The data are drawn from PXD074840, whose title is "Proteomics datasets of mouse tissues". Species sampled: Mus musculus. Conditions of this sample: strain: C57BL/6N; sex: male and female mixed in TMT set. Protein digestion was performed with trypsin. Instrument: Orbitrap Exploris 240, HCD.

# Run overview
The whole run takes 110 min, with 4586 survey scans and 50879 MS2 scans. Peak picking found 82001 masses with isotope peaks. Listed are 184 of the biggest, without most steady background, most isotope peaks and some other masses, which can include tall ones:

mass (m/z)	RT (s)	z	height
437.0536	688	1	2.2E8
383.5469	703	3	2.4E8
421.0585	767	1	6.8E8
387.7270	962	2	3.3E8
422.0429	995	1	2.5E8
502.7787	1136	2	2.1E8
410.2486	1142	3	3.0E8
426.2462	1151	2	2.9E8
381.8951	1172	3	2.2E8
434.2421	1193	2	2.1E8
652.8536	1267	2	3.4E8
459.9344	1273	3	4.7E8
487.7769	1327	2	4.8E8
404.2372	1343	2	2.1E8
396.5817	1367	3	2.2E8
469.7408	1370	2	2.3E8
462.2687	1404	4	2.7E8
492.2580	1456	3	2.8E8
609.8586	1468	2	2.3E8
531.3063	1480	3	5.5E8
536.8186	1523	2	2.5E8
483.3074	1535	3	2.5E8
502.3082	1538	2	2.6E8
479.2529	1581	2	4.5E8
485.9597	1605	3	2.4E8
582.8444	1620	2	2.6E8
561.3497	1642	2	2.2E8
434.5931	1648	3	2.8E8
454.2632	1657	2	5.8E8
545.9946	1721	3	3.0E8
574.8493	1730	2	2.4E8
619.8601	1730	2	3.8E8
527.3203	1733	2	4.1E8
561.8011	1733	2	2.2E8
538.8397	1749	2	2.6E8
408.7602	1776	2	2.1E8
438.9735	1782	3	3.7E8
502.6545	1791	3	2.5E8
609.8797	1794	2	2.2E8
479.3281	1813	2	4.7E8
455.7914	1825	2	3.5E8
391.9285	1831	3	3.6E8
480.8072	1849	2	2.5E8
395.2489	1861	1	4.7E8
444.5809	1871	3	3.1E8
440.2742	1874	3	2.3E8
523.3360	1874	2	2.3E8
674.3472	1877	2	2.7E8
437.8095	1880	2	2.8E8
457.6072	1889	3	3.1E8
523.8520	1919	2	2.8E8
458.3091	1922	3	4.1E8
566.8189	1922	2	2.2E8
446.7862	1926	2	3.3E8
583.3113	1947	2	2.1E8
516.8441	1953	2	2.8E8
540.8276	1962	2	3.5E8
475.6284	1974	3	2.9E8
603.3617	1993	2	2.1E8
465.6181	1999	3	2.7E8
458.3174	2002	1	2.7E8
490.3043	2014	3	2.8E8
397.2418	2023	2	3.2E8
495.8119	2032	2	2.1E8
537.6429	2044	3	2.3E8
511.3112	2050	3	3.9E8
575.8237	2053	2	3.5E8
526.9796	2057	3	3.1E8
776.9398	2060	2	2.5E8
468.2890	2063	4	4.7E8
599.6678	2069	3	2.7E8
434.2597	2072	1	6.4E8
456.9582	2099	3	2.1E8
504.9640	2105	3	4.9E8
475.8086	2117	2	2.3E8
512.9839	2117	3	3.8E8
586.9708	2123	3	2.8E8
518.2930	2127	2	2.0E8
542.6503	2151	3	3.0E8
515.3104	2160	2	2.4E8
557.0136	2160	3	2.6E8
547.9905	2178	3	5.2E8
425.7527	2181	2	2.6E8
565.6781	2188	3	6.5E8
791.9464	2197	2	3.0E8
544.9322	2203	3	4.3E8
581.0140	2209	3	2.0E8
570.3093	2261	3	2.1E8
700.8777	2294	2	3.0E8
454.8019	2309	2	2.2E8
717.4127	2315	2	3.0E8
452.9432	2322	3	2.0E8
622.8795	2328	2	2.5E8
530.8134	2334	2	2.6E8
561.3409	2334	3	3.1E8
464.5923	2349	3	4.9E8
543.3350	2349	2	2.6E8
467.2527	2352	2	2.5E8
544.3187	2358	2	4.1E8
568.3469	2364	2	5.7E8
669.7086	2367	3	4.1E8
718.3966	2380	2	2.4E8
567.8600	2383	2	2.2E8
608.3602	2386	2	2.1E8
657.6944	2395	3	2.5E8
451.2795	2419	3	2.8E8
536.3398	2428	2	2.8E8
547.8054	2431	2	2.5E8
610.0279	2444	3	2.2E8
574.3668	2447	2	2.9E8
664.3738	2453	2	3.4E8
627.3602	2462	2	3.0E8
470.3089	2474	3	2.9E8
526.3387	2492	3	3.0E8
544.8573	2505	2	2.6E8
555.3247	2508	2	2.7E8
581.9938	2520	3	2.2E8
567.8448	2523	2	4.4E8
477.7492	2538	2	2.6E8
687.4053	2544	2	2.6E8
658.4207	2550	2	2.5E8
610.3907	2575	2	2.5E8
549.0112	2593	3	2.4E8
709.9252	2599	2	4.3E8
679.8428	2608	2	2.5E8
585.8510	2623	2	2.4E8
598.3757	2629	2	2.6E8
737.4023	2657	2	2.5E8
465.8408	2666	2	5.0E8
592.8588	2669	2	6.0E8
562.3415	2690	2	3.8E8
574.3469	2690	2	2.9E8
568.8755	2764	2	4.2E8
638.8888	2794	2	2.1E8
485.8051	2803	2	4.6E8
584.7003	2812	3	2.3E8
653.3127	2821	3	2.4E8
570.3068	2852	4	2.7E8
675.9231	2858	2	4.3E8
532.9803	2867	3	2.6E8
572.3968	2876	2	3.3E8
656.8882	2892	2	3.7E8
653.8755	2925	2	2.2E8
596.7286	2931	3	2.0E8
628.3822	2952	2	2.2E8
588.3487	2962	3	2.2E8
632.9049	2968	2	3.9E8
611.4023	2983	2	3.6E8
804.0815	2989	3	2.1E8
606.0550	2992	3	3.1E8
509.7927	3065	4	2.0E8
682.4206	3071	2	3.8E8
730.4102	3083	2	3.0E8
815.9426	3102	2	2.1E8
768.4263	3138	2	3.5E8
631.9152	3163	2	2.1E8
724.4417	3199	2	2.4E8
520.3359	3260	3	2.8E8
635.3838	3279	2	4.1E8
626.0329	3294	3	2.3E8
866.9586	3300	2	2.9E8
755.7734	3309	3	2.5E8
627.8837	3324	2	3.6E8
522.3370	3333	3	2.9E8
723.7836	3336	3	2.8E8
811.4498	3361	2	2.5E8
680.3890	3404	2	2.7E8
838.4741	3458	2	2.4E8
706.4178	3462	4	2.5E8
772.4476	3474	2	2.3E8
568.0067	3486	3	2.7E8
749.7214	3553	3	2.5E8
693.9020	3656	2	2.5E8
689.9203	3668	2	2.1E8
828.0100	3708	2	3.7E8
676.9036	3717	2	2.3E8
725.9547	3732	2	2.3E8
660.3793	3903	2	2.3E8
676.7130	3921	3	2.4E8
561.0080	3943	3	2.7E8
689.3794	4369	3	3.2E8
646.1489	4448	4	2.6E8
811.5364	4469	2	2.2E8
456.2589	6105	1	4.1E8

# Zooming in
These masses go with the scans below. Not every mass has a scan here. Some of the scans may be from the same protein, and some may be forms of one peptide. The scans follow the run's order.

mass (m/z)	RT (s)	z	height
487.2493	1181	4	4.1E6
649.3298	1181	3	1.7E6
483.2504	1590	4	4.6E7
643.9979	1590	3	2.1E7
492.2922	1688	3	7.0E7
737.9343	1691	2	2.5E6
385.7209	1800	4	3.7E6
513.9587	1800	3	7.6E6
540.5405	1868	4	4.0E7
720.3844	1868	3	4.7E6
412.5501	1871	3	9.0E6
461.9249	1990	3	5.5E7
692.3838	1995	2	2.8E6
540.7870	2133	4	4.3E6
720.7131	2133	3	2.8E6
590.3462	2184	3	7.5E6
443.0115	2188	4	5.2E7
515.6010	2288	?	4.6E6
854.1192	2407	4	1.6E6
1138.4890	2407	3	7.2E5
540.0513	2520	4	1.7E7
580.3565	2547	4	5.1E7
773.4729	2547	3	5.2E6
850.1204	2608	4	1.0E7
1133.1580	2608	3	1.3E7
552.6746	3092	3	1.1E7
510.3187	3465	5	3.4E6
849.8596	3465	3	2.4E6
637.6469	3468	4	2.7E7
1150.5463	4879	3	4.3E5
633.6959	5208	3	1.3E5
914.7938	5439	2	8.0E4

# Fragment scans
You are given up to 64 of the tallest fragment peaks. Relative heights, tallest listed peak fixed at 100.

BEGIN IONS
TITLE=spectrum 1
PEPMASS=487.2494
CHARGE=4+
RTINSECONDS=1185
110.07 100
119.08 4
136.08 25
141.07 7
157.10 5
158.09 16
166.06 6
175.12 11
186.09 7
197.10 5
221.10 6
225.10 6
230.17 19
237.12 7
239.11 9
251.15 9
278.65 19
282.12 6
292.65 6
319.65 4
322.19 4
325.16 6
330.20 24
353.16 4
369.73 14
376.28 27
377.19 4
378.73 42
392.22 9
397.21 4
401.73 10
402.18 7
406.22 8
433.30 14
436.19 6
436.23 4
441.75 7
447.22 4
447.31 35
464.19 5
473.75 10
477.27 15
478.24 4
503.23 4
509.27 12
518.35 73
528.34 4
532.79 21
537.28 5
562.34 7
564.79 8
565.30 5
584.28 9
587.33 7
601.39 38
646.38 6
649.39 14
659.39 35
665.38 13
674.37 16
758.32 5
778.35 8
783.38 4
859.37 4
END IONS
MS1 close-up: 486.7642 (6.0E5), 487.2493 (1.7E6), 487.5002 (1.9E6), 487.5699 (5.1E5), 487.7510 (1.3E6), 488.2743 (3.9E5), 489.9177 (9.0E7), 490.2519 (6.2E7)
Possible identities:
1. NAIHTYTQAGSHM[Oxidation]AAK[TMT6plex] (0.85)
2. NAIHTYTQAGSH[Oxidation]MAAK[TMT6plex] (0.15)
Source protein: Catalase (Cat, P24270)
Fragment matches for the leading candidate:
mz,ion
110.07,Imm-H
136.08,Imm-Y
158.09,a2
186.09,b2
197.10,internal-SH-CO
221.10,internal-HT-H2O
225.10,internal-SH
230.17,intact tag
239.11,internal-HT
251.15,internal-IH
282.12,internal-GSH
322.19,internal-AIH
353.16,internal-AGSH
369.73,y5-CH4SO++
376.28,y1
401.73,y5++
402.18,internal-HTY
436.23,b4
441.75,y7-CH4SO++
447.31,y2
473.75,y7++
477.27,y8-CH4SO++
503.23,internal-HTYT
509.27,y8++
518.35,y3
537.28,b5
564.79,y9-NH3++
601.39,y4-CH4SO
665.38,y4
783.38,b7-H2O

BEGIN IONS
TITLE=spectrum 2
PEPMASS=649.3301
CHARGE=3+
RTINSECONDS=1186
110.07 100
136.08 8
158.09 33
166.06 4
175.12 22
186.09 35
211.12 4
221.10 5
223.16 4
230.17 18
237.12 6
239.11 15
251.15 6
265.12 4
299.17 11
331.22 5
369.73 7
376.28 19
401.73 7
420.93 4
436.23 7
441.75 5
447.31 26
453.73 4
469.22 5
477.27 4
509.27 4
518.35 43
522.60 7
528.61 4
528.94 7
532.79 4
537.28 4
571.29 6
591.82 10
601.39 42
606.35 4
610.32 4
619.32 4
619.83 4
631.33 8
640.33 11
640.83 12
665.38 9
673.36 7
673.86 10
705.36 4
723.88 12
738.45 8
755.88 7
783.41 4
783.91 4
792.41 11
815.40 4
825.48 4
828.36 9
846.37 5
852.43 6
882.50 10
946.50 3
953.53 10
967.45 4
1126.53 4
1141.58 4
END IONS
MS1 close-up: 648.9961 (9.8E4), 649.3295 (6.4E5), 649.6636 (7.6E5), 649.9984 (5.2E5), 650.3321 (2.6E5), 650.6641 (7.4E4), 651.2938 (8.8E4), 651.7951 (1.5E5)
Same neutral mass as scan 1, at another charge and at about the same time. Recurring here: that scan's b4, b5, y1, y2, y3, y4, y5++ and y8++.
Possible identities:
1. NAIHTYTQAGSHM[Oxidation]AAK[TMT6plex] (0.99)
Source protein: Catalase (Cat, P24270)
Fragment matches:
mz,ion
110.07,Imm-H
136.08,Imm-Y
158.09,a2
186.09,b2
211.12,internal-HT-CO
221.10,internal-HT-H2O
223.16,internal-IH-CO
230.17,intact tag
237.12,internal-TY-CO
239.11,internal-HT
251.15,internal-IH
265.12,internal-TY
299.17,b3
369.73,y5-CH4SO++
376.28,y1
401.73,y5++
436.23,b4
447.31,y2
477.27,y8-CH4SO++
509.27,y8++
518.35,y3
537.28,b5
601.39,y4-CH4SO
665.38,y4
673.36,y11-CH4SO++
673.86,y11-CH4SO++ isotope
705.36,y11++
723.88,y12-CH4SO++
738.45,y5-CH4SO
755.88,y12++
815.40,y13-H2O++
825.48,y6-CH4SO
882.50,y7-CH4SO
946.50,y7
953.53,y8-CH4SO
1126.53,b11-H2O

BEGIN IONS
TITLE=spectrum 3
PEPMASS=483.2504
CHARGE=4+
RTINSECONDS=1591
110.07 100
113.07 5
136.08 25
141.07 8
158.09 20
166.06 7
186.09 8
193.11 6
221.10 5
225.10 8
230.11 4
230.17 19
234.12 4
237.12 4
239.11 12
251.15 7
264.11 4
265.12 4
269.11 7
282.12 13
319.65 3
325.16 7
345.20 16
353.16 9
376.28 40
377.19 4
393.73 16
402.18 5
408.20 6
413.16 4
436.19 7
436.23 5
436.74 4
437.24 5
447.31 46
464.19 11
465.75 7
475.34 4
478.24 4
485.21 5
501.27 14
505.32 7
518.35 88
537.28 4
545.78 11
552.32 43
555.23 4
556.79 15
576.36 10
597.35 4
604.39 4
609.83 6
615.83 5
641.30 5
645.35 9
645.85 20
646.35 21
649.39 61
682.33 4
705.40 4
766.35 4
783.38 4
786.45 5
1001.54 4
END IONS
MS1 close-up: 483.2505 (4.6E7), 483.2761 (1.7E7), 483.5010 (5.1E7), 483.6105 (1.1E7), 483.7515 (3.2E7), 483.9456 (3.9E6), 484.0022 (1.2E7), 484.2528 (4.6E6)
Relative to scan 2, the neutral mass is about 16.00 Da lighter. Recurring here: scan 2's b2, b4, b5, y1, y2 and y3. Shifted by that mass, divided by the ion's charge: that scan's y4 to 649.39, y5++ to 393.73, y8++ to 501.27.
Possible identities:
1. NAIHTYTQAGSHMAAK[TMT6plex] (0.99)
Source protein: Catalase (Cat, P24270)
Fragment matches:
mz,ion
110.07,Imm-H
136.08,Imm-Y
158.09,a2
186.09,b2
221.10,internal-HT-H2O
225.10,internal-SH
230.11,internal-TQ
230.17,intact tag
237.12,internal-TY-CO
239.11,internal-HT
251.15,internal-IH
264.11,internal-GSH-H2O
265.12,internal-TY
269.11,internal-HM
282.12,internal-GSH
353.16,internal-AGSH
376.28,y1
393.73,y5++
402.18,internal-HTY
413.16,internal-GSHM
436.23,b4
437.24,y6++
447.31,y2
465.75,y7++
501.27,y8++
518.35,y3
537.28,b5
556.79,y9-NH3++
615.83,y10++
641.30,b12++
649.39,y4
682.33,b6-H2O
783.38,b7-H2O
786.45,y5
1001.54,y8

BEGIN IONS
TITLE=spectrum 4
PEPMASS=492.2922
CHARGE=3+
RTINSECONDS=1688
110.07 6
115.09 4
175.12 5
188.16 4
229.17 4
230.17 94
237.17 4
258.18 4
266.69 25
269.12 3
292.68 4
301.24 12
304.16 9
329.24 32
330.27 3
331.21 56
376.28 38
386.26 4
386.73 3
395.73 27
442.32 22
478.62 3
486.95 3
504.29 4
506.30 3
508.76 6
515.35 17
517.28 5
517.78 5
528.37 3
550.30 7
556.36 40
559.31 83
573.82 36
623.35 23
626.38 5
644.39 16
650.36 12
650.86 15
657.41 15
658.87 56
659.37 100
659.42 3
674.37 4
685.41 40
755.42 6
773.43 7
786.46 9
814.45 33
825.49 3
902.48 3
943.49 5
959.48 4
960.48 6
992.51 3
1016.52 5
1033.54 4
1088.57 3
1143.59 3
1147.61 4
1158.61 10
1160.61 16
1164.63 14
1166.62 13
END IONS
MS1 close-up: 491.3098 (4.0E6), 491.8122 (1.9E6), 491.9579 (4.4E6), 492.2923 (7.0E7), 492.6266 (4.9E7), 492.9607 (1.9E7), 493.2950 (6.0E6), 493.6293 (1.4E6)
Possible identities:
1. [TMT6plex]-VLNEEERK[TMT6plex] (0.99)
Source protein: Catalase (Cat, P24270)
Fragment matches:
mz,ion
230.17,intact tag
258.18,y2-NH3++
266.69,y2++
301.24,a1
329.24,b1
331.21,y3++
376.28,y1
386.73,y4-H2O++
395.73,y4++
442.32,b2
508.76,y6-NH3++
515.35,y2-NH3
517.28,y6++
517.78,y6++ isotope
528.37,a3
550.30,b7++
556.36,b3
573.82,y7++
644.39,y3-NH3
657.41,a4
685.41,b4
773.43,y4-NH3
786.46,a5
814.45,b5
902.48,y5-NH3
943.49,b6
1016.52,y6-NH3
1033.54,y6

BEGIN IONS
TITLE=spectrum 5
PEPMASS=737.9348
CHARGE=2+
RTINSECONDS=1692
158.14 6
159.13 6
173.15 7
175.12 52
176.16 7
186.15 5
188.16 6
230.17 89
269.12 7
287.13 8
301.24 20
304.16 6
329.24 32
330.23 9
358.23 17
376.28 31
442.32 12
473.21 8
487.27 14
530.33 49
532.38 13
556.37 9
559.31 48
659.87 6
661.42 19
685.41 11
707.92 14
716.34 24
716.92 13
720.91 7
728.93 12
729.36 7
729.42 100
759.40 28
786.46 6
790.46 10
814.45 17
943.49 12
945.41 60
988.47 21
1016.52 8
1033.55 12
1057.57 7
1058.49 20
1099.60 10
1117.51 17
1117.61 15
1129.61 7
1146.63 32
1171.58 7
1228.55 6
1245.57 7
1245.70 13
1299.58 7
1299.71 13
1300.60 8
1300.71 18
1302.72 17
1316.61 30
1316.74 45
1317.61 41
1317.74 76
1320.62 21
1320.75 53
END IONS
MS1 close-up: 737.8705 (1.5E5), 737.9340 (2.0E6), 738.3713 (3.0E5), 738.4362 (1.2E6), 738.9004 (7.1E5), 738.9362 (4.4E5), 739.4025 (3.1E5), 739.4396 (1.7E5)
Same neutral mass as scan 4, at another charge and at about the same time. Recurring here: scan 4's b1, b2, b3, b4, b5, b6, y1 and y6.
Possible identities:
1. [TMT6plex]-VLNEEERK[TMT6plex] (0.99)
Source protein: Catalase (Cat, P24270)
Fragment matches:
mz,ion
230.17,intact tag
301.24,a1
329.24,b1
376.28,y1
442.32,b2
532.38,y2
556.37,b3
661.42,y3
685.41,b4
728.93,prec-H2O++
729.42,prec-NH3++
786.46,a5
790.46,y4
814.45,b5
943.49,b6
1016.52,y6-NH3
1033.55,y6
1099.60,b7
1129.61,y7-NH3
1146.63,y7

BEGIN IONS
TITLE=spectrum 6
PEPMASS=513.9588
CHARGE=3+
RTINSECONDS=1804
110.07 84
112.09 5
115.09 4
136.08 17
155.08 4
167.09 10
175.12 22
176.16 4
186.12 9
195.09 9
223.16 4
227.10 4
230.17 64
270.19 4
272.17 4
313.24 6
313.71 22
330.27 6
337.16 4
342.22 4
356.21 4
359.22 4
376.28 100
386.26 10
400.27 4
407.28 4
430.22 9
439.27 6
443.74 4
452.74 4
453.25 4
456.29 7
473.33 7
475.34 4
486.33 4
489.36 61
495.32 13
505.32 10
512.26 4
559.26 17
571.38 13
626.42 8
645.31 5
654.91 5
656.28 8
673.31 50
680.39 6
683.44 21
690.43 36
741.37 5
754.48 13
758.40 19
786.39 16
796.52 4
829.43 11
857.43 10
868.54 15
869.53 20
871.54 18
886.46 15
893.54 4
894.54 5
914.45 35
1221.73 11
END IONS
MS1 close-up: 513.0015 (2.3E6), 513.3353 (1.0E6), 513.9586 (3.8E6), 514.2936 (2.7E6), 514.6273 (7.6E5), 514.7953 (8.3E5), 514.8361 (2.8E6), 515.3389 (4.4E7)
Possible identities:
1. RLC[Carbamidomethyl]ENIAGHLK[TMT6plex] (0.99)
Source protein: Catalase (Cat, P24270)
Fragment matches:
mz,ion
110.07,Imm-H
112.09,Imm-R-NH3
167.09,internal-GH-CO
195.09,internal-GH
230.17,intact tag
270.19,b2
313.71,y3++
337.16,b5++
342.22,y4++
376.28,y1
430.22,b3
489.36,y2
559.26,b4
626.42,y3
645.31,a5
656.28,b5-NH3
673.31,b5
683.44,y4
754.48,y5
758.40,a6
786.39,b6
829.43,a7
857.43,b7
886.46,a8
914.45,b8

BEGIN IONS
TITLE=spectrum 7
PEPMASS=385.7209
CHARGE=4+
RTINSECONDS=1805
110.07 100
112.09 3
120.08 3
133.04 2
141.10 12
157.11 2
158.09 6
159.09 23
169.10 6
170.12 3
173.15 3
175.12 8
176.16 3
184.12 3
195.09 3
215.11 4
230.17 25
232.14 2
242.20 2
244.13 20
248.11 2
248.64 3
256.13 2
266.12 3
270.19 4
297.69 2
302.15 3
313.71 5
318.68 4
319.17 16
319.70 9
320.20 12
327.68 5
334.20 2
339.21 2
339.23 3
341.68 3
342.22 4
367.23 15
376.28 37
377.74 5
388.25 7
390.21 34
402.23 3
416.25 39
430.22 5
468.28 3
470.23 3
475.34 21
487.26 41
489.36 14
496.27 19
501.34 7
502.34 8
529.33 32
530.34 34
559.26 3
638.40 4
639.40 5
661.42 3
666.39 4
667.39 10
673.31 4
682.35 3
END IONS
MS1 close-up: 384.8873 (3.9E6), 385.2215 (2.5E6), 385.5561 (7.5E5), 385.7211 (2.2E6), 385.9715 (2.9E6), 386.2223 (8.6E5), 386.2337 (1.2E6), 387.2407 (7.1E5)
Same neutral mass as scan 6, at another charge and at about the same time. Recurring here: scan 6's b2, b3, b4, b5, y1, y2, y3++ and y4++.
Possible identities:
1. RLC[Carbamidomethyl]ENIAGHLK[TMT6plex] (0.99)
Source protein: Catalase (Cat, P24270)
Fragment matches:
mz,ion
110.07,Imm-H
112.09,Imm-R-NH3
133.04,Imm-C(cam)
230.17,intact tag
242.20,a2
266.12,internal-AGH
270.19,b2
313.71,y3++
342.22,y4++
376.28,y1
377.74,y5++
402.23,a3
430.22,b3
489.36,y2
559.26,b4
673.31,b5

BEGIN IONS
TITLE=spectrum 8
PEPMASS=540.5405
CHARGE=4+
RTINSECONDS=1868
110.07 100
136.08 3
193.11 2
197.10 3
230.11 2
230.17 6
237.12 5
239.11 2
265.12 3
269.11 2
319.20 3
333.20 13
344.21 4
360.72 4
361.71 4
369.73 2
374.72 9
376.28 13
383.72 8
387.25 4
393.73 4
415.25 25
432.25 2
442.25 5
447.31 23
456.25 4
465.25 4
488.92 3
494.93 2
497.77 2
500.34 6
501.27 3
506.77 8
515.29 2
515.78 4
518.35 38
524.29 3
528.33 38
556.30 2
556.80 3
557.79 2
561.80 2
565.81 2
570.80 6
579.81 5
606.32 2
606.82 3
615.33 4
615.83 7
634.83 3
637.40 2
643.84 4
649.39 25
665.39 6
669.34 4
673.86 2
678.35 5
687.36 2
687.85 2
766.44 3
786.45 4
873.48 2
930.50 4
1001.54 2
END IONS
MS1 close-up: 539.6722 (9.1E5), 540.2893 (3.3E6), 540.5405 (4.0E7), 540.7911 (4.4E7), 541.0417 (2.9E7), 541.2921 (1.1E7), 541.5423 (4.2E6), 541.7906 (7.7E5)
Against scan 3, the neutral mass is about 229.16 Da heavier. Recurring here: scan 3's y2, y3, y4, y5, y5++, y8, y8++ and y10++. Moved by the same mass: that scan's b2 to 415.25, b4 to 665.39, b5 to 766.44.
Possible identities:
1. [TMT6plex]-NAIHTYTQAGSHMAAK[TMT6plex] (0.99)
Source protein: Catalase (Cat, P24270)
Fragment matches:
mz,ion
110.07,Imm-H
136.08,Imm-Y
230.11,internal-TQ
230.17,intact tag
237.12,internal-TY-CO
239.11,internal-HT
265.12,internal-TY
269.11,internal-HM
333.20,b4++
344.21,b1
374.72,b5-H2O++
376.28,y1
383.72,b5++
387.25,a2
393.73,y5++
415.25,b2
447.31,y2
456.25,b6-H2O++
465.25,b6++
500.34,a3
501.27,y8++
506.77,b7-H2O++
515.78,b7++
518.35,y3
528.33,b3
556.30,y9-H2O++
570.80,b8-H2O++
579.81,b8++
606.32,b9-H2O++
606.82,b9-H2O++ isotope
615.33,b9++
615.83,y10++
634.83,b10-H2O++
637.40,a4
643.84,b10++
649.39,y4
665.39,b4
678.35,b11-H2O++
687.36,b11++
687.85,b11++ isotope
766.44,b5
786.45,y5
873.48,y6
930.50,y7
1001.54,y8

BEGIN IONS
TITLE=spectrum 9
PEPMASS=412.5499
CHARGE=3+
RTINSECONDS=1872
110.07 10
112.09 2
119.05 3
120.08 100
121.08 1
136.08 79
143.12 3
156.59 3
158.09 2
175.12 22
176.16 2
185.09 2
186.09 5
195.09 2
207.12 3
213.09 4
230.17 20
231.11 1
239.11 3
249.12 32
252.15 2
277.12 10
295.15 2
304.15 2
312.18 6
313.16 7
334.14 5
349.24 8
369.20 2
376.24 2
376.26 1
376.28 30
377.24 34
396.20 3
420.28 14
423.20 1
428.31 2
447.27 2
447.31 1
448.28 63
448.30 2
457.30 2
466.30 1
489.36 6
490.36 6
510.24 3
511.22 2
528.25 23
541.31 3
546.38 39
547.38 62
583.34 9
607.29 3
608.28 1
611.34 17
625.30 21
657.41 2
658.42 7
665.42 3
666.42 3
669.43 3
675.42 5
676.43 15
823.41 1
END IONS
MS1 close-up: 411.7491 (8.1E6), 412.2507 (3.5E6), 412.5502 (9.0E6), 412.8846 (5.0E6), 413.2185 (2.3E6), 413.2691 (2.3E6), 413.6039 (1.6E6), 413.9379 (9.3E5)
Possible identities:
1. [TMT6plex]-FAYPDTHR (0.99)
Source protein: Catalase (Cat, P24270)
Fragment matches:
mz,ion
110.07,Imm-H
112.09,Imm-R-NH3
120.08,Imm-F
136.08,Imm-Y
156.59,y2++
158.09,y1-NH3
175.12,y1
185.09,internal-PD-CO
207.12,y3++
213.09,internal-PD
230.17,intact tag
239.11,internal-TH
295.15,y2-NH3
304.15,y5-H2O++
312.18,y2
313.16,y5++
349.24,a1
377.24,b1
396.20,y3-NH3
420.28,a2
448.28,b2
510.24,y4-H2O
511.22,y4-NH3
528.25,y4
583.34,a3
607.29,y5-H2O
608.28,y5-NH3
611.34,b3
625.30,y5
823.41,b5

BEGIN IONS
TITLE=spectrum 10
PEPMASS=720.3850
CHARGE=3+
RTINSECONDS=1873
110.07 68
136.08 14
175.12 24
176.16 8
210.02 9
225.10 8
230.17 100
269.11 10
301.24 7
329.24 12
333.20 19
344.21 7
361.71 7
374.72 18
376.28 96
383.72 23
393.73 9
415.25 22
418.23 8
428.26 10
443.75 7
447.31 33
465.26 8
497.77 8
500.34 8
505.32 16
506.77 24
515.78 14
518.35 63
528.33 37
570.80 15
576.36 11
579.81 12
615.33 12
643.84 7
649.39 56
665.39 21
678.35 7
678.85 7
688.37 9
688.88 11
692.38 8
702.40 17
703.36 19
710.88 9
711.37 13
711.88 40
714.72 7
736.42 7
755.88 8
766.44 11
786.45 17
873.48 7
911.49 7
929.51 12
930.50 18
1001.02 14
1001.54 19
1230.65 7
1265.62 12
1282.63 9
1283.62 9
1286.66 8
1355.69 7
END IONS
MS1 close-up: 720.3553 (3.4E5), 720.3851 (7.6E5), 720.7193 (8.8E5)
The same neutral mass as scan 8, at another charge and at about the same time. Shared peaks include scan 8's y2, y3, y4, y5, y5++, y6, y7 and y8.
Possible identities:
1. [TMT6plex]-NAIHTYTQAGSHMAAK[TMT6plex] (0.99)
Source protein: Catalase (Cat, P24270)
Fragment matches:
mz,ion
110.07,Imm-H
136.08,Imm-Y
225.10,internal-SH
230.17,intact tag
269.11,internal-HM
333.20,b4++
344.21,b1
374.72,b5-H2O++
376.28,y1
383.72,b5++
393.73,y5++
415.25,b2
447.31,y2
465.26,b6++
500.34,a3
506.77,b7-H2O++
515.78,b7++
518.35,y3
528.33,b3
570.80,b8-H2O++
579.81,b8++
615.33,b9++
643.84,b10++
649.39,y4
665.39,b4
678.35,b11-H2O++
678.85,b11-NH3++
755.88,b12++
766.44,b5
786.45,y5
873.48,y6
911.49,b6-H2O
929.51,b6
930.50,y7
1001.54,y8
1230.65,y10
1286.66,b10
1355.69,b11-H2O

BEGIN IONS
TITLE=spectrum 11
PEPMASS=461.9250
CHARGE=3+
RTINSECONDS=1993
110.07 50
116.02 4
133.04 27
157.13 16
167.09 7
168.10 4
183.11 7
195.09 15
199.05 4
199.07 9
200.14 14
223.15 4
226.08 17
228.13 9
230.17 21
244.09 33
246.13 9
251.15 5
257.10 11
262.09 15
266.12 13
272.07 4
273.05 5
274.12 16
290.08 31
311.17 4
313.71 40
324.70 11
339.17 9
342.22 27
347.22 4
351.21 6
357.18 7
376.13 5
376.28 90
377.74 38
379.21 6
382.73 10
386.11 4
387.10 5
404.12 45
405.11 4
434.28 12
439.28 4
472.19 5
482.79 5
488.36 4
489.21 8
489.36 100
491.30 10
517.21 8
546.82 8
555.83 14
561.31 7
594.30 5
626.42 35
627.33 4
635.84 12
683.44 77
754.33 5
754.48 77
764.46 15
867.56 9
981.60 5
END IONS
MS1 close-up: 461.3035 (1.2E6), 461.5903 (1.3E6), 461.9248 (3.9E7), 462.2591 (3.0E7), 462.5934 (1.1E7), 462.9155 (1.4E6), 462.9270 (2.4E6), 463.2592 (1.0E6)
Against scan 7, this peptide measures about 156.10 Da lighter. The peaks in common include that scan's y1, y2, y3++, y4++ and y5++. Moved by the same mass: scan 7's b3 to 274.12 (b2 here), b5 to 517.21 (b4 here).
Possible identities:
1. LC[Carbamidomethyl]ENIAGHLK[TMT6plex] (0.99)
Source protein: Catalase (Cat, P24270)
Fragment matches:
mz,ion
110.07,Imm-H
133.04,Imm-C(cam)
167.09,internal-GH-CO
195.09,internal-GH
200.14,internal-NI-CO
223.15,internal-HL-CO
226.08,internal-EN-H2O
228.13,internal-NI
230.17,intact tag
244.09,internal-EN
246.13,a2
251.15,internal-HL
262.09,internal-C[Carbamidomethyl]E-CO
266.12,internal-AGH
272.07,internal-C[Carbamidomethyl]E-H2O
274.12,b2
290.08,internal-C[Carbamidomethyl]E
313.71,y3++
339.17,internal-ENI-H2O
342.22,y4++
357.18,internal-ENI
376.28,y1
377.74,y5++
379.21,internal-IAGH
386.11,internal-C[Carbamidomethyl]EN-H2O
404.12,internal-C[Carbamidomethyl]EN
434.28,y6++
482.79,y7-NH3++
489.21,a4
489.36,y2
491.30,y7++
517.21,b4
546.82,y8-H2O++
555.83,y8++
626.42,y3
627.33,y9-NH3++
635.84,y9++
683.44,y4
754.48,y5
867.56,y6
981.60,y7

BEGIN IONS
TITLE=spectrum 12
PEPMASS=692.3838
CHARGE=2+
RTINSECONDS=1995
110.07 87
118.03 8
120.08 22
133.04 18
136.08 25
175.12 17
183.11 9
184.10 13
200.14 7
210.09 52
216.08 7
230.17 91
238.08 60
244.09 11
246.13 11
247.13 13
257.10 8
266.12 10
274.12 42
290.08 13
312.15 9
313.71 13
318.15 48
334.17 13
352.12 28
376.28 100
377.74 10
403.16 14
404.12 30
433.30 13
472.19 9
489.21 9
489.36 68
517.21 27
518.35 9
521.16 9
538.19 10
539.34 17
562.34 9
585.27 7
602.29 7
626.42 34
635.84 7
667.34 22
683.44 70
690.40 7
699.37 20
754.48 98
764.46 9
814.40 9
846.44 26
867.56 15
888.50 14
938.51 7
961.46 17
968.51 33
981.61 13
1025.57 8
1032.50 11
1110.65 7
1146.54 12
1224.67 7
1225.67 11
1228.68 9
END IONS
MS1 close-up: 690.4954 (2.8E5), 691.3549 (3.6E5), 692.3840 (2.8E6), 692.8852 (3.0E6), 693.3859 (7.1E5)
Same neutral mass as scan 11, at another charge and at about the same time. Shared peaks include that scan's y2, y3, y4, y5, y5++, y6, y7 and y9++.
Possible identities:
1. LC[Carbamidomethyl]ENIAGHLK[TMT6plex] (0.99)
Source protein: Catalase (Cat, P24270)
Fragment matches:
mz,ion
110.07,Imm-H
133.04,Imm-C(cam)
230.17,intact tag
244.09,internal-EN
246.13,a2
266.12,internal-AGH
274.12,b2
290.08,internal-C[Carbamidomethyl]E
376.28,y1
377.74,y5++
403.16,b3
404.12,internal-C[Carbamidomethyl]EN
489.21,a4
489.36,y2
517.21,b4
626.42,y3
635.84,y9++
683.44,y4
754.48,y5
867.56,y6
981.61,y7
1110.65,y8

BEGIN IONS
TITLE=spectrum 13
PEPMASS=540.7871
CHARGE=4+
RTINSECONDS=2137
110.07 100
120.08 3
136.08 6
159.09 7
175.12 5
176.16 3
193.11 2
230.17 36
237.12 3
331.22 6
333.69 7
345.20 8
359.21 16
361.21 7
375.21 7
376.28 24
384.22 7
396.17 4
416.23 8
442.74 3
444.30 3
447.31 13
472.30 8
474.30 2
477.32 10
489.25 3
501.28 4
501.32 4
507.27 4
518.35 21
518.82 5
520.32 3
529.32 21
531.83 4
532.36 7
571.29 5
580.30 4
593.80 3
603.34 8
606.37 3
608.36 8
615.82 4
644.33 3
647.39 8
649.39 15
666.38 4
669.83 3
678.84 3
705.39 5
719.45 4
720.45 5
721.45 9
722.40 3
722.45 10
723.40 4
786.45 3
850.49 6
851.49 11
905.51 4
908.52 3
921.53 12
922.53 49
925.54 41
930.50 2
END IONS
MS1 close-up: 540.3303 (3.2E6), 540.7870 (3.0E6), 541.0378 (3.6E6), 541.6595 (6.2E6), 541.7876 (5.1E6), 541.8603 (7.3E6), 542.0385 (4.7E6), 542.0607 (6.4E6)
Compared with scan 10, the neutral mass is about 0.99 Da heavier. The peaks in common include scan 10's y1, y2, y3, y4 and y5. Shifted by that mass, divided by the ion's charge: scan 10's b1 to 345.20, b2 to 416.23, b3 to 529.32, b4 to 666.38, b4++ to 333.69.
Possible identities:
1. [TMT6plex]-N[Deamidated]AIHTYTQAGSHMAAK[TMT6plex] (0.99)
Source protein: Catalase (Cat, P24270)
Fragment matches:
mz,ion
110.07,Imm-H
136.08,Imm-Y
230.17,intact tag
333.69,b4++
345.20,b1
375.21,b5-H2O++
376.28,y1
384.22,b5++
416.23,b2
447.31,y2
501.28,y8++
501.32,a3
507.27,b7-H2O++
518.35,y3
529.32,b3
571.29,b8-H2O++
580.30,b8++
615.82,b9++
644.33,b10++
649.39,y4
666.38,b4
678.84,b11-H2O++
786.45,y5

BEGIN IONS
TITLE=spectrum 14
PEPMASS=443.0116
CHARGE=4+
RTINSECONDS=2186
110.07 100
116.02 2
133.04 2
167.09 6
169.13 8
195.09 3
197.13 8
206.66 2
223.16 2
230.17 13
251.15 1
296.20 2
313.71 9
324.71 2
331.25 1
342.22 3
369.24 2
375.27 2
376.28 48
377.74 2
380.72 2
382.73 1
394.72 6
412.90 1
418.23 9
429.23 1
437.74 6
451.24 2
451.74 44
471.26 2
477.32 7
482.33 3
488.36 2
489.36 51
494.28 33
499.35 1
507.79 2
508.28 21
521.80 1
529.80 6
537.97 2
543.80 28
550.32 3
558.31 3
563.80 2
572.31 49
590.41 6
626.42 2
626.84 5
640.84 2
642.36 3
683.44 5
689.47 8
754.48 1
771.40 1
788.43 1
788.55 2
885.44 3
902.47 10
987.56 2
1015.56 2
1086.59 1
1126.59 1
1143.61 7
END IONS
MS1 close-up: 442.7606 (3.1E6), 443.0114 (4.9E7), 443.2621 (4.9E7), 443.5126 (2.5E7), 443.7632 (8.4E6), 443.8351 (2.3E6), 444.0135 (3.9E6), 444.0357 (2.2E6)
Against scan 6, this peptide measures about 229.16 Da heavier. Recurring here: scan 6's y1, y2, y3, y3++, y4, y4++ and y5. Moved by the same mass, divided by the ion's charge: that scan's b2 to 499.35, b4 to 788.43, b5 to 902.47, b5++ to 451.74, b6 to 1015.56.
Possible identities:
1. [TMT6plex]-RLC[Carbamidomethyl]ENIAGHLK[TMT6plex] (0.99)
Source protein: Catalase (Cat, P24270)
Fragment matches:
mz,ion
110.07,Imm-H
133.04,Imm-C(cam)
167.09,internal-GH-CO
195.09,internal-GH
223.16,internal-HL-CO
230.17,intact tag
251.15,internal-HL
313.71,y3++
342.22,y4++
376.28,y1
377.74,y5++
394.72,b4++
451.74,b5++
482.33,b2-NH3
489.36,y2
499.35,b2
508.28,b6++
543.80,b7++
563.80,b8-NH3++
572.31,b8++
626.42,y3
626.84,y9-H2O++
640.84,b9++
642.36,b3-NH3
683.44,y4
754.48,y5
771.40,b4-NH3
788.43,b4
885.44,b5-NH3
902.47,b5
987.56,a6
1015.56,b6
1086.59,b7
1126.59,b8-NH3
1143.61,b8

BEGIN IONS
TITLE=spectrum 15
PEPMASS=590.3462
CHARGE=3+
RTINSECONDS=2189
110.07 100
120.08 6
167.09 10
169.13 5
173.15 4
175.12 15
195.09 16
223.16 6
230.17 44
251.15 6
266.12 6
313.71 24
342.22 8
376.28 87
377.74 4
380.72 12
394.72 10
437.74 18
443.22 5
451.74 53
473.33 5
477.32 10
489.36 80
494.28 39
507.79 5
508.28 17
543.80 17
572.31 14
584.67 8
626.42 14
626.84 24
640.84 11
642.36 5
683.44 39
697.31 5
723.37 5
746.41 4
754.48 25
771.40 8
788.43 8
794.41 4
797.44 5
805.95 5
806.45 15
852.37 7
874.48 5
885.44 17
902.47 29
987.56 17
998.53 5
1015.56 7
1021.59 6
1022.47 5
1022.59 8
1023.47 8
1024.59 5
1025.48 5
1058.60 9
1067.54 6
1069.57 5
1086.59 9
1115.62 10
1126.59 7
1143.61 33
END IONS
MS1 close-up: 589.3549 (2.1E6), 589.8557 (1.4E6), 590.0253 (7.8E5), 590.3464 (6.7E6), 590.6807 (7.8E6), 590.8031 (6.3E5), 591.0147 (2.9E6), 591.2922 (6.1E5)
Same neutral mass as scan 14, in a different charge state and at about the same time. Recurring here: that scan's y1, y2, y3, y3++, y4, y4++, y5 and y5++.
Possible identities:
1. [TMT6plex]-RLC[Carbamidomethyl]ENIAGHLK[TMT6plex] (0.99)
Source protein: Catalase (Cat, P24270)
Fragment matches:
mz,ion
110.07,Imm-H
167.09,internal-GH-CO
195.09,internal-GH
223.16,internal-HL-CO
230.17,intact tag
251.15,internal-HL
266.12,internal-AGH
313.71,y3++
342.22,y4++
376.28,y1
377.74,y5++
394.72,b4++
443.22,b5-NH3++
451.74,b5++
489.36,y2
508.28,b6++
543.80,b7++
572.31,b8++
584.67,prec-NH3+++
626.42,y3
626.84,y9-H2O++
640.84,b9++
642.36,b3-NH3
683.44,y4
754.48,y5
771.40,b4-NH3
788.43,b4
874.48,a5
885.44,b5-NH3
902.47,b5
987.56,a6
998.53,b6-NH3
1015.56,b6
1058.60,a7
1069.57,b7-NH3
1086.59,b7
1115.62,a8
1126.59,b8-NH3
1143.61,b8

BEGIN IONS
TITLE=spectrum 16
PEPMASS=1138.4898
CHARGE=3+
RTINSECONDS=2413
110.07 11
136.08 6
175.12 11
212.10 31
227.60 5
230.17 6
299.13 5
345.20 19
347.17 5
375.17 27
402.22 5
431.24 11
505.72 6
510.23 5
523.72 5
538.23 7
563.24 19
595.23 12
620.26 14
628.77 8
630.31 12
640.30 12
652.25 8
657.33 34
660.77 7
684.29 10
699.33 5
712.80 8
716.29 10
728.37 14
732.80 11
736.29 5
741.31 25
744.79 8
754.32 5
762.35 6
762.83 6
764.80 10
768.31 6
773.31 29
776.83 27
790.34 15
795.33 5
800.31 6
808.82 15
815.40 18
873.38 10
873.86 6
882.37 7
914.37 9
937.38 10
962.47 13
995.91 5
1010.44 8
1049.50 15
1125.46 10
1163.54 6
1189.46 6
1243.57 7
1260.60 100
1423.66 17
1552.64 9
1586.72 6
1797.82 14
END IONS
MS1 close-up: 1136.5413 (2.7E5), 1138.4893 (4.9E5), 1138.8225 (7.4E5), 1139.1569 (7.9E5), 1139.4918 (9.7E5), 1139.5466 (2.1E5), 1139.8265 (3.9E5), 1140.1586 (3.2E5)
Possible identities:
1. [TMT6plex]-DGPMC[Carbamidomethyl]M[Oxidation]HDNQGGAPNYYPNSFSAPEQQR (0.99)
Source protein: Catalase (Cat, P24270)
Fragment matches:
mz,ion
110.07,Imm-H
136.08,Imm-Y
175.12,y1
212.10,internal-PN
230.17,intact tag
299.13,internal-PNS
345.20,b1
375.17,internal-PNY
402.22,b2
431.24,y3
538.23,internal-PNYY
595.23,b8++
630.31,b4
640.30,y5-NH3
652.25,b9++
657.33,y5
716.29,b10++
728.37,y6
736.29,b11-NH3++
744.79,b11++
762.35,a5
764.80,b12-NH3++
773.31,b12++
790.34,b5
800.31,b13-NH3++
808.82,b13++
815.40,y7
873.38,b6-CH4SO
914.37,b15++
937.38,b6
962.47,y8
995.91,b16++
1010.44,b7-CH4SO
1049.50,y9
1125.46,b8-CH4SO
1163.54,y10
1189.46,b8
1243.57,y11-NH3
1260.60,y11
1423.66,y12
1552.64,b13-CH4SO
1586.72,y13
1797.82,y15

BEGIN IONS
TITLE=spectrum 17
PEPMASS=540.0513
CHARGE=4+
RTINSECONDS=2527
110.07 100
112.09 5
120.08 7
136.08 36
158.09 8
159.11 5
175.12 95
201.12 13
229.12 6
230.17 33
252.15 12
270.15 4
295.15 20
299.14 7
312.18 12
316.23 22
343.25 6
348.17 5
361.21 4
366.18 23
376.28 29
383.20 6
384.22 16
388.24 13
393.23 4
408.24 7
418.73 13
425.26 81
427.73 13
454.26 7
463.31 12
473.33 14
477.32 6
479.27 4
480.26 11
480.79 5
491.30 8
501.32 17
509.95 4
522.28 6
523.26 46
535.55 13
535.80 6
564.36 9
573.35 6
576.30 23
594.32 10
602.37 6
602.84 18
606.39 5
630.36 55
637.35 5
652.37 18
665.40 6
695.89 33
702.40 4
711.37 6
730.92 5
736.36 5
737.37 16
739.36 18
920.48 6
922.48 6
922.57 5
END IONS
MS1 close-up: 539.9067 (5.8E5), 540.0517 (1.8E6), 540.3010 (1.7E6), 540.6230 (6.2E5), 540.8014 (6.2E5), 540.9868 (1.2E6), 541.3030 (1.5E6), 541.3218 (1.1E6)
Possible identities:
1. [TMT6plex]-SALEHSVQC[Carbamidomethyl]AVDVK[TMT6plex]R (0.99)
Source protein: Catalase (Cat, P24270)
Fragment matches:
mz,ion
110.07,Imm-H
112.09,Imm-R-NH3
158.09,y1-NH3
175.12,y1
230.17,intact tag
316.23,y3++
384.22,b5++
388.24,b2
418.73,b6-H2O++
427.73,b6++
473.33,a3
501.32,b3
509.95,y11+++
535.55,prec-H2O++++
535.80,prec-NH3++++
594.32,y8-NH3++
602.37,a4
602.84,y8++
630.36,b4
652.37,y9++
695.89,y10++

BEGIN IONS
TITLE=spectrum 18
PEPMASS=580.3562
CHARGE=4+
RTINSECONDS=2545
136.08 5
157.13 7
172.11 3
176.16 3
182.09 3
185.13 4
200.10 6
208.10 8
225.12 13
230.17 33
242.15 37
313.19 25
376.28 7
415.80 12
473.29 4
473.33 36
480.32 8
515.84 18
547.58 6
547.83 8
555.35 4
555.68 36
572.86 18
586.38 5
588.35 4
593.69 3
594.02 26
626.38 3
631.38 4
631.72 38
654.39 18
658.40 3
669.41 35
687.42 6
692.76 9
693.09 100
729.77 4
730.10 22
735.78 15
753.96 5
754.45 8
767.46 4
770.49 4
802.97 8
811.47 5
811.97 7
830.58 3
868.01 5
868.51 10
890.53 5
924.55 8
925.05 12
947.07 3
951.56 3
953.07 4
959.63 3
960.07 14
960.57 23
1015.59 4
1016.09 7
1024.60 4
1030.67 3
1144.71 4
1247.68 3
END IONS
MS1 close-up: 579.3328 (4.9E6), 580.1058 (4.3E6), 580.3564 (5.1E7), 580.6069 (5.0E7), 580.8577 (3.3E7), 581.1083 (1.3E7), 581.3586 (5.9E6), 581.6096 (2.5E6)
Possible identities:
1. IQALLDK[TMT6plex]YNAEK[TMT6plex]PK[TMT6plex] (0.99)
Source protein: Catalase (Cat, P24270)
Fragment matches:
mz,ion
136.08,Imm-Y
157.13,internal-AL-CO
172.11,internal-QA-CO
185.13,internal-AL
200.10,internal-QA
225.12,b2-NH3
230.17,intact tag
242.15,b2
313.19,b3
376.28,y1
415.80,y3++
473.29,internal-DK[TMT6plex]
473.33,y2
480.32,y4++
515.84,y5++
555.68,y8+++
572.86,y6++
586.38,internal-LDK[TMT6plex]
594.02,y9+++
631.72,y10+++
669.41,y11+++
693.09,y12+++
735.78,y13+++
830.58,y3
890.53,y9++
947.07,y10++
959.63,y4
1030.67,y5
1144.71,y6

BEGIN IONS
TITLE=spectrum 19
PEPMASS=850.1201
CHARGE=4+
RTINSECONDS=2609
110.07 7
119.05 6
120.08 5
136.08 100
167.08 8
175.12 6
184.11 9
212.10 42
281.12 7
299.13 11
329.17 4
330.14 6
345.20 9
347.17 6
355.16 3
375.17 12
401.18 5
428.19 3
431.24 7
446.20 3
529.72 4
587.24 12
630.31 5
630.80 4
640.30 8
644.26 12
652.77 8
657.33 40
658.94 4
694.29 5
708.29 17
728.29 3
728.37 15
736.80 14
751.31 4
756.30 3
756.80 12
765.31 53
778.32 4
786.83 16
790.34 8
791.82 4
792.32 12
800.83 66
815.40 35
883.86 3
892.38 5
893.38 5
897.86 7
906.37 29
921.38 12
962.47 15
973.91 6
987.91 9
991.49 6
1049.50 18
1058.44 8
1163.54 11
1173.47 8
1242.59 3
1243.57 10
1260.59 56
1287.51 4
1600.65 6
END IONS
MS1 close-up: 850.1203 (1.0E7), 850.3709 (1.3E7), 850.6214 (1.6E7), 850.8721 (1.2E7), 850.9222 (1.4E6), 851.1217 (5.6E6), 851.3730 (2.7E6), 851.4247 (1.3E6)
Compared with scan 16, the neutral mass is about 16.00 Da lighter. The peaks in common include scan 16's y3, y5, y6, y7, y8, y9, y10 and y11. Moved by the same mass, divided by the ion's charge: scan 16's b6 to 921.38, b8 to 1173.47, b8++ to 587.24, b9++ to 644.26, b10++ to 708.29.
Possible identities:
1. [TMT6plex]-DGPMC[Carbamidomethyl]MHDNQGGAPNYYPNSFSAPEQQR (0.99)
Source protein: Catalase (Cat, P24270)
Fragment matches:
mz,ion
110.07,Imm-H
120.08,Imm-F
136.08,Imm-Y
175.12,y1
184.11,internal-PN-CO
212.10,internal-PN
281.12,internal-PNS-H2O
299.13,internal-PNS
329.17,y5++
345.20,b1
355.16,internal-PEQ
375.17,internal-PNY
431.24,y3
446.20,internal-APNY
529.72,b7++
587.24,b8++
630.31,b4
630.80,y11++
640.30,y5-NH3
644.26,b9++
657.33,y5
708.29,b10++
728.29,b11-NH3++
728.37,y6
736.80,b11++
756.30,b12-H2O++
756.80,b12-NH3++
765.31,b12++
790.34,b5
791.82,b13-H2O++
792.32,b13-NH3++
800.83,b13++
815.40,y7
893.38,a6
897.86,b15-NH3++
906.37,b15++
921.38,b6
962.47,y8
987.91,b16++
1049.50,y9
1058.44,b7
1163.54,y10
1173.47,b8
1242.59,y11-H2O
1243.57,y11-NH3
1260.59,y11
1287.51,b9
1600.65,b13

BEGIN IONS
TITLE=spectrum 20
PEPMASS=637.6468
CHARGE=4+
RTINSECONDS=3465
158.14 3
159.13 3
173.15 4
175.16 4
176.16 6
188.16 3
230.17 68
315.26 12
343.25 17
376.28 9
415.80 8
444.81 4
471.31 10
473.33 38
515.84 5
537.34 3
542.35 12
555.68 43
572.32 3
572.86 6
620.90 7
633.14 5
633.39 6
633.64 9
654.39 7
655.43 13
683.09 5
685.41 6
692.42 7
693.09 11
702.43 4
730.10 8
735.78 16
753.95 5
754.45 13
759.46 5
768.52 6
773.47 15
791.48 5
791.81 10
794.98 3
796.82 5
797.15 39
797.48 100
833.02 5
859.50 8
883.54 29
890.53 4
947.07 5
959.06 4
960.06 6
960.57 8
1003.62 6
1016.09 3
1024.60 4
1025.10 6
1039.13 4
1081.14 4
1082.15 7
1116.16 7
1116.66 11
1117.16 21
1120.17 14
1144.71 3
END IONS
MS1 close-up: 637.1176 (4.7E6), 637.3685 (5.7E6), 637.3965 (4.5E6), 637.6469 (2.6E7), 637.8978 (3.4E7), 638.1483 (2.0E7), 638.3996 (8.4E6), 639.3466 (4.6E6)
Compared with scan 18, this peptide measures about 229.16 Da heavier. Shared peaks include scan 18's y5++, y6, y6++, y8+++, y9++, y10++, y12+++ and y13+++. Shifted by that mass: that scan's b2 to 471.31, b3 to 542.35.
Possible identities:
1. [TMT6plex]-IQALLDK[TMT6plex]YNAEK[TMT6plex]PK[TMT6plex] (0.99)
Source protein: Catalase (Cat, P24270)
Fragment matches:
mz,ion
230.17,intact tag
315.26,a1
343.25,b1
376.28,y1
415.80,y3++
471.31,b2
473.33,y2
515.84,y5++
542.35,b3
555.68,y8+++
572.86,y6++
620.90,b7++
633.14,prec-H2O++++
633.39,prec-NH3++++
633.64,prec-NH3++++ isotope
654.39,y7++
655.43,b4
692.42,b12+++
693.09,y12+++
702.43,b8++
735.78,y13+++
759.46,b9++
768.52,b5
794.98,b10++
833.02,y8++
859.50,b11++
883.54,b6
890.53,y9++
947.07,y10++
1003.62,y11++
1039.13,y12++
1144.71,y6

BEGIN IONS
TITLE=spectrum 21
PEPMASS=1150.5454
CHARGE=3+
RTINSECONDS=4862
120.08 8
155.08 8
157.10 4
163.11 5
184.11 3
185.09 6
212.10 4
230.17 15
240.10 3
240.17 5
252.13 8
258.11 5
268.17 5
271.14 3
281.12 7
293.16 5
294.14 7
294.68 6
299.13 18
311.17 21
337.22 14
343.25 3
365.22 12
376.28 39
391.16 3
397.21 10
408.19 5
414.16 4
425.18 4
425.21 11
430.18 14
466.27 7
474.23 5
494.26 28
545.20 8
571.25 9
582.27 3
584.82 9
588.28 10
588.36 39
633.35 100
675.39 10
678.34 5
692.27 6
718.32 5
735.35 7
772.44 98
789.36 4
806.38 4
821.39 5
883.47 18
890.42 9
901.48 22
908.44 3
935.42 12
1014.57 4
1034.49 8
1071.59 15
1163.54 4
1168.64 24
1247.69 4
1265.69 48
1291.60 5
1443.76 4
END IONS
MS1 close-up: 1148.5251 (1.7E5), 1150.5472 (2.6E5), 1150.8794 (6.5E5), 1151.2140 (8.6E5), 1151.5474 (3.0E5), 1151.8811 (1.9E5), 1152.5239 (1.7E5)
Possible identities:
1. NPVNYFAEVEQMAFDPSNMPPGIEPSPDK[TMT6plex] (0.99)
Source protein: Catalase (Cat, P24270)
Fragment matches:
mz,ion
120.08,Imm-F
155.08,internal-PG
157.10,internal-PS-CO
184.11,a2
185.09,internal-PS
212.10,b2
230.17,intact tag
240.10,internal-EQ-H2O
252.13,internal-PPG
258.11,internal-EQ
268.17,internal-PGI
281.12,internal-PSN-H2O
293.16,b3-H2O
294.14,b3-NH3
294.68,y3++
299.13,internal-PSN
311.17,b3
365.22,internal-PPGI
376.28,y1
397.21,internal-PGIE
408.19,b4-NH3
414.16,internal-DPSN
425.18,internal-NYF
425.21,b4
430.18,internal-PSNM
474.23,internal-PVNY
494.26,internal-PPGIE
571.25,b5-NH3
584.82,y9++
588.28,b5
588.36,y3
633.35,y10++
675.39,y4
718.32,b6-NH3
735.35,b6
772.44,y5
789.36,b7-NH3
806.38,b7
883.47,y6-H2O
901.48,y6
935.42,b8
1014.57,y7
1034.49,b9
1071.59,y8
1163.54,b10
1168.64,y9
1247.69,y10-H2O
1265.69,y10
1291.60,b11

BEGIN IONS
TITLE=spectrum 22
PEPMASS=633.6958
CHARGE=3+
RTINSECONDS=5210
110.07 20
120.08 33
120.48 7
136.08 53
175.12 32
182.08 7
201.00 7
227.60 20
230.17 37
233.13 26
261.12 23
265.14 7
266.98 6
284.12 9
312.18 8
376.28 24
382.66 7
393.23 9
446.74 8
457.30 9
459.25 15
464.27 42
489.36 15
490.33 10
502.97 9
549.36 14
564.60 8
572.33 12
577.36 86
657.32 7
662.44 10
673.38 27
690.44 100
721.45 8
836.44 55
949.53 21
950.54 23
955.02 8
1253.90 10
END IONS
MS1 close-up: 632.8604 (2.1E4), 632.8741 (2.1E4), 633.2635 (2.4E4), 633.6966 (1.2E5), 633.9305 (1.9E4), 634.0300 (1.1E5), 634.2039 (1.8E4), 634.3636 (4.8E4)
Possible identities:
1. [TMT6plex]-YALLPYLYTLFHR (0.99)
Source protein: Lysosomal alpha-glucosidase (Gaa, P70699)
Fragment matches:
mz,ion
110.07,Imm-H
120.08,Imm-F
136.08,Imm-Y
175.12,y1
230.17,intact tag
233.13,internal-PY-CO
261.12,internal-PY
312.18,y2
393.23,b1
459.25,y3
464.27,b2
549.36,a3
572.33,y4
577.36,b3
662.44,a4
673.38,y5
690.44,b4
836.44,y6
949.53,y7

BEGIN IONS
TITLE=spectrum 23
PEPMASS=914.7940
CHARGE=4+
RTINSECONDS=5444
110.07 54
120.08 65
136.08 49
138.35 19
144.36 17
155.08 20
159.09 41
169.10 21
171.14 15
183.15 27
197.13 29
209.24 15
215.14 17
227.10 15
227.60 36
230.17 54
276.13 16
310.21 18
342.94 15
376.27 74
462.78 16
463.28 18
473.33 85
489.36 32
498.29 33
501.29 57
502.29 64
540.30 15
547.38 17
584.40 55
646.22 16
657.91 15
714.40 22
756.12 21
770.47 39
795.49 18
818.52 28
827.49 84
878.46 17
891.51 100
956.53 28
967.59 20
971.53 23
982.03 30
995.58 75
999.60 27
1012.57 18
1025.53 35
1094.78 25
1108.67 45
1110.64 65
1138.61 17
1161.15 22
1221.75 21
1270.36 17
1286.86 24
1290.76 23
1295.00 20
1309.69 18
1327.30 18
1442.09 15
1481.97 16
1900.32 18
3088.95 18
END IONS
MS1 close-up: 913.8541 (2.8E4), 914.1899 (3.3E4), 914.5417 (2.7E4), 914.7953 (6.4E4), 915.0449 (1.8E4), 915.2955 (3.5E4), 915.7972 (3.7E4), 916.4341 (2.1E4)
Possible identities:
1. [TMT6plex]-QLLWGPALLITPVLEPGK[TMT6plex]TEVTGYFPK[TMT6plex] selected as M+1 (0.90)
Source protein: Lysosomal alpha-glucosidase (Gaa, P70699)
Fragment matches:
mz,ion
120.08,Imm-F
136.08,Imm-Y
155.08,internal-GP
159.09,Imm-W
169.10,internal-PA
197.13,internal-PV
215.14,internal-IT
227.10,internal-EP
230.17,intact tag
310.21,internal-PVL
376.27,y1
473.33,y2
584.40,b3
770.47,b4
827.49,b5
891.51,y12++
967.59,a7
995.58,b7
1012.57,y14++
1108.67,b8
1110.64,y16++
1161.15,y17++
1221.75,b9

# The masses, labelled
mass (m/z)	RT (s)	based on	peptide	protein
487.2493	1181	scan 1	NAIHTYTQAGSHM[Oxidation]AAK[TMT6plex] (site uncertain)	Cat
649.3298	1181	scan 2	NAIHTYTQAGSHM[Oxidation]AAK[TMT6plex]	Cat
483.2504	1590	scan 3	NAIHTYTQAGSHMAAK[TMT6plex]	Cat
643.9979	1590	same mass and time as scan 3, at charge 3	NAIHTYTQAGSHMAAK[TMT6plex]	Cat
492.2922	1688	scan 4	[TMT6plex]-VLNEEERK[TMT6plex]	Cat
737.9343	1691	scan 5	[TMT6plex]-VLNEEERK[TMT6plex]	Cat
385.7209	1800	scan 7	RLC[Carbamidomethyl]ENIAGHLK[TMT6plex]	Cat
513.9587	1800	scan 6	RLC[Carbamidomethyl]ENIAGHLK[TMT6plex]	Cat
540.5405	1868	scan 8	[TMT6plex]-NAIHTYTQAGSHMAAK[TMT6plex]	Cat
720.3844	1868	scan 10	[TMT6plex]-NAIHTYTQAGSHMAAK[TMT6plex]	Cat
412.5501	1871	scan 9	[TMT6plex]-FAYPDTHR	Cat
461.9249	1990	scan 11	LC[Carbamidomethyl]ENIAGHLK[TMT6plex]	Cat
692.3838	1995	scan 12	LC[Carbamidomethyl]ENIAGHLK[TMT6plex]	Cat
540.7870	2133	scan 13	[TMT6plex]-N[Deamidated]AIHTYTQAGSHMAAK[TMT6plex]	Cat
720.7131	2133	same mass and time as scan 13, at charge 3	[TMT6plex]-N[Deamidated]AIHTYTQAGSHMAAK[TMT6plex]	Cat
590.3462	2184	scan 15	[TMT6plex]-RLC[Carbamidomethyl]ENIAGHLK[TMT6plex]	Cat
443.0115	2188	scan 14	[TMT6plex]-RLC[Carbamidomethyl]ENIAGHLK[TMT6plex]	Cat
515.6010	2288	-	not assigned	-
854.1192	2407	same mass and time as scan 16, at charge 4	[TMT6plex]-DGPMC[Carbamidomethyl]M[Oxidation]HDNQGGAPNYYPNSFSAPEQQR	Cat
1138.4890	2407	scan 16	[TMT6plex]-DGPMC[Carbamidomethyl]M[Oxidation]HDNQGGAPNYYPNSFSAPEQQR	Cat
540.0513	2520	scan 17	[TMT6plex]-SALEHSVQC[Carbamidomethyl]AVDVK[TMT6plex]R	Cat
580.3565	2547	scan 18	IQALLDK[TMT6plex]YNAEK[TMT6plex]PK[TMT6plex]	Cat
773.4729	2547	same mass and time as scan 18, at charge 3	IQALLDK[TMT6plex]YNAEK[TMT6plex]PK[TMT6plex]	Cat
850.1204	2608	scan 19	[TMT6plex]-DGPMC[Carbamidomethyl]MHDNQGGAPNYYPNSFSAPEQQR	Cat
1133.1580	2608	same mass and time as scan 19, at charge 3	[TMT6plex]-DGPMC[Carbamidomethyl]MHDNQGGAPNYYPNSFSAPEQQR	Cat
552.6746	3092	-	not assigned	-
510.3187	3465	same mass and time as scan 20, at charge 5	[TMT6plex]-IQALLDK[TMT6plex]YNAEK[TMT6plex]PK[TMT6plex]	Cat
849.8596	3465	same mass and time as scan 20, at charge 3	[TMT6plex]-IQALLDK[TMT6plex]YNAEK[TMT6plex]PK[TMT6plex]	Cat
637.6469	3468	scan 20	[TMT6plex]-IQALLDK[TMT6plex]YNAEK[TMT6plex]PK[TMT6plex]	Cat
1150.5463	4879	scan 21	NPVNYFAEVEQMAFDPSNMPPGIEPSPDK[TMT6plex]	Cat
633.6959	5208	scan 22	[TMT6plex]-YALLPYLYTLFHR	Gaa
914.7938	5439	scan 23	[TMT6plex]-QLLWGPALLITPVLEPGK[TMT6plex]TEVTGYFPK[TMT6plex] selected as M+1	Gaa

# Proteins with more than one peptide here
- Scans 1, 2, 3, 4, 5, 6, 7, 8, 9, 10, 11, 12, 13, 14, 15, 16, 17, 18, 19, 20 and 21: 9 peptides of Catalase (Cat, P24270). These scans cover residues 321-349, 356-363, 389-431, 450-468 and 493-522 of its 527 residues.
- Scans 22 and 23: 2 peptides of Lysosomal alpha-glucosidase (Gaa, P70699). These scans cover residues 703-715 and 743-769 of its 953 residues.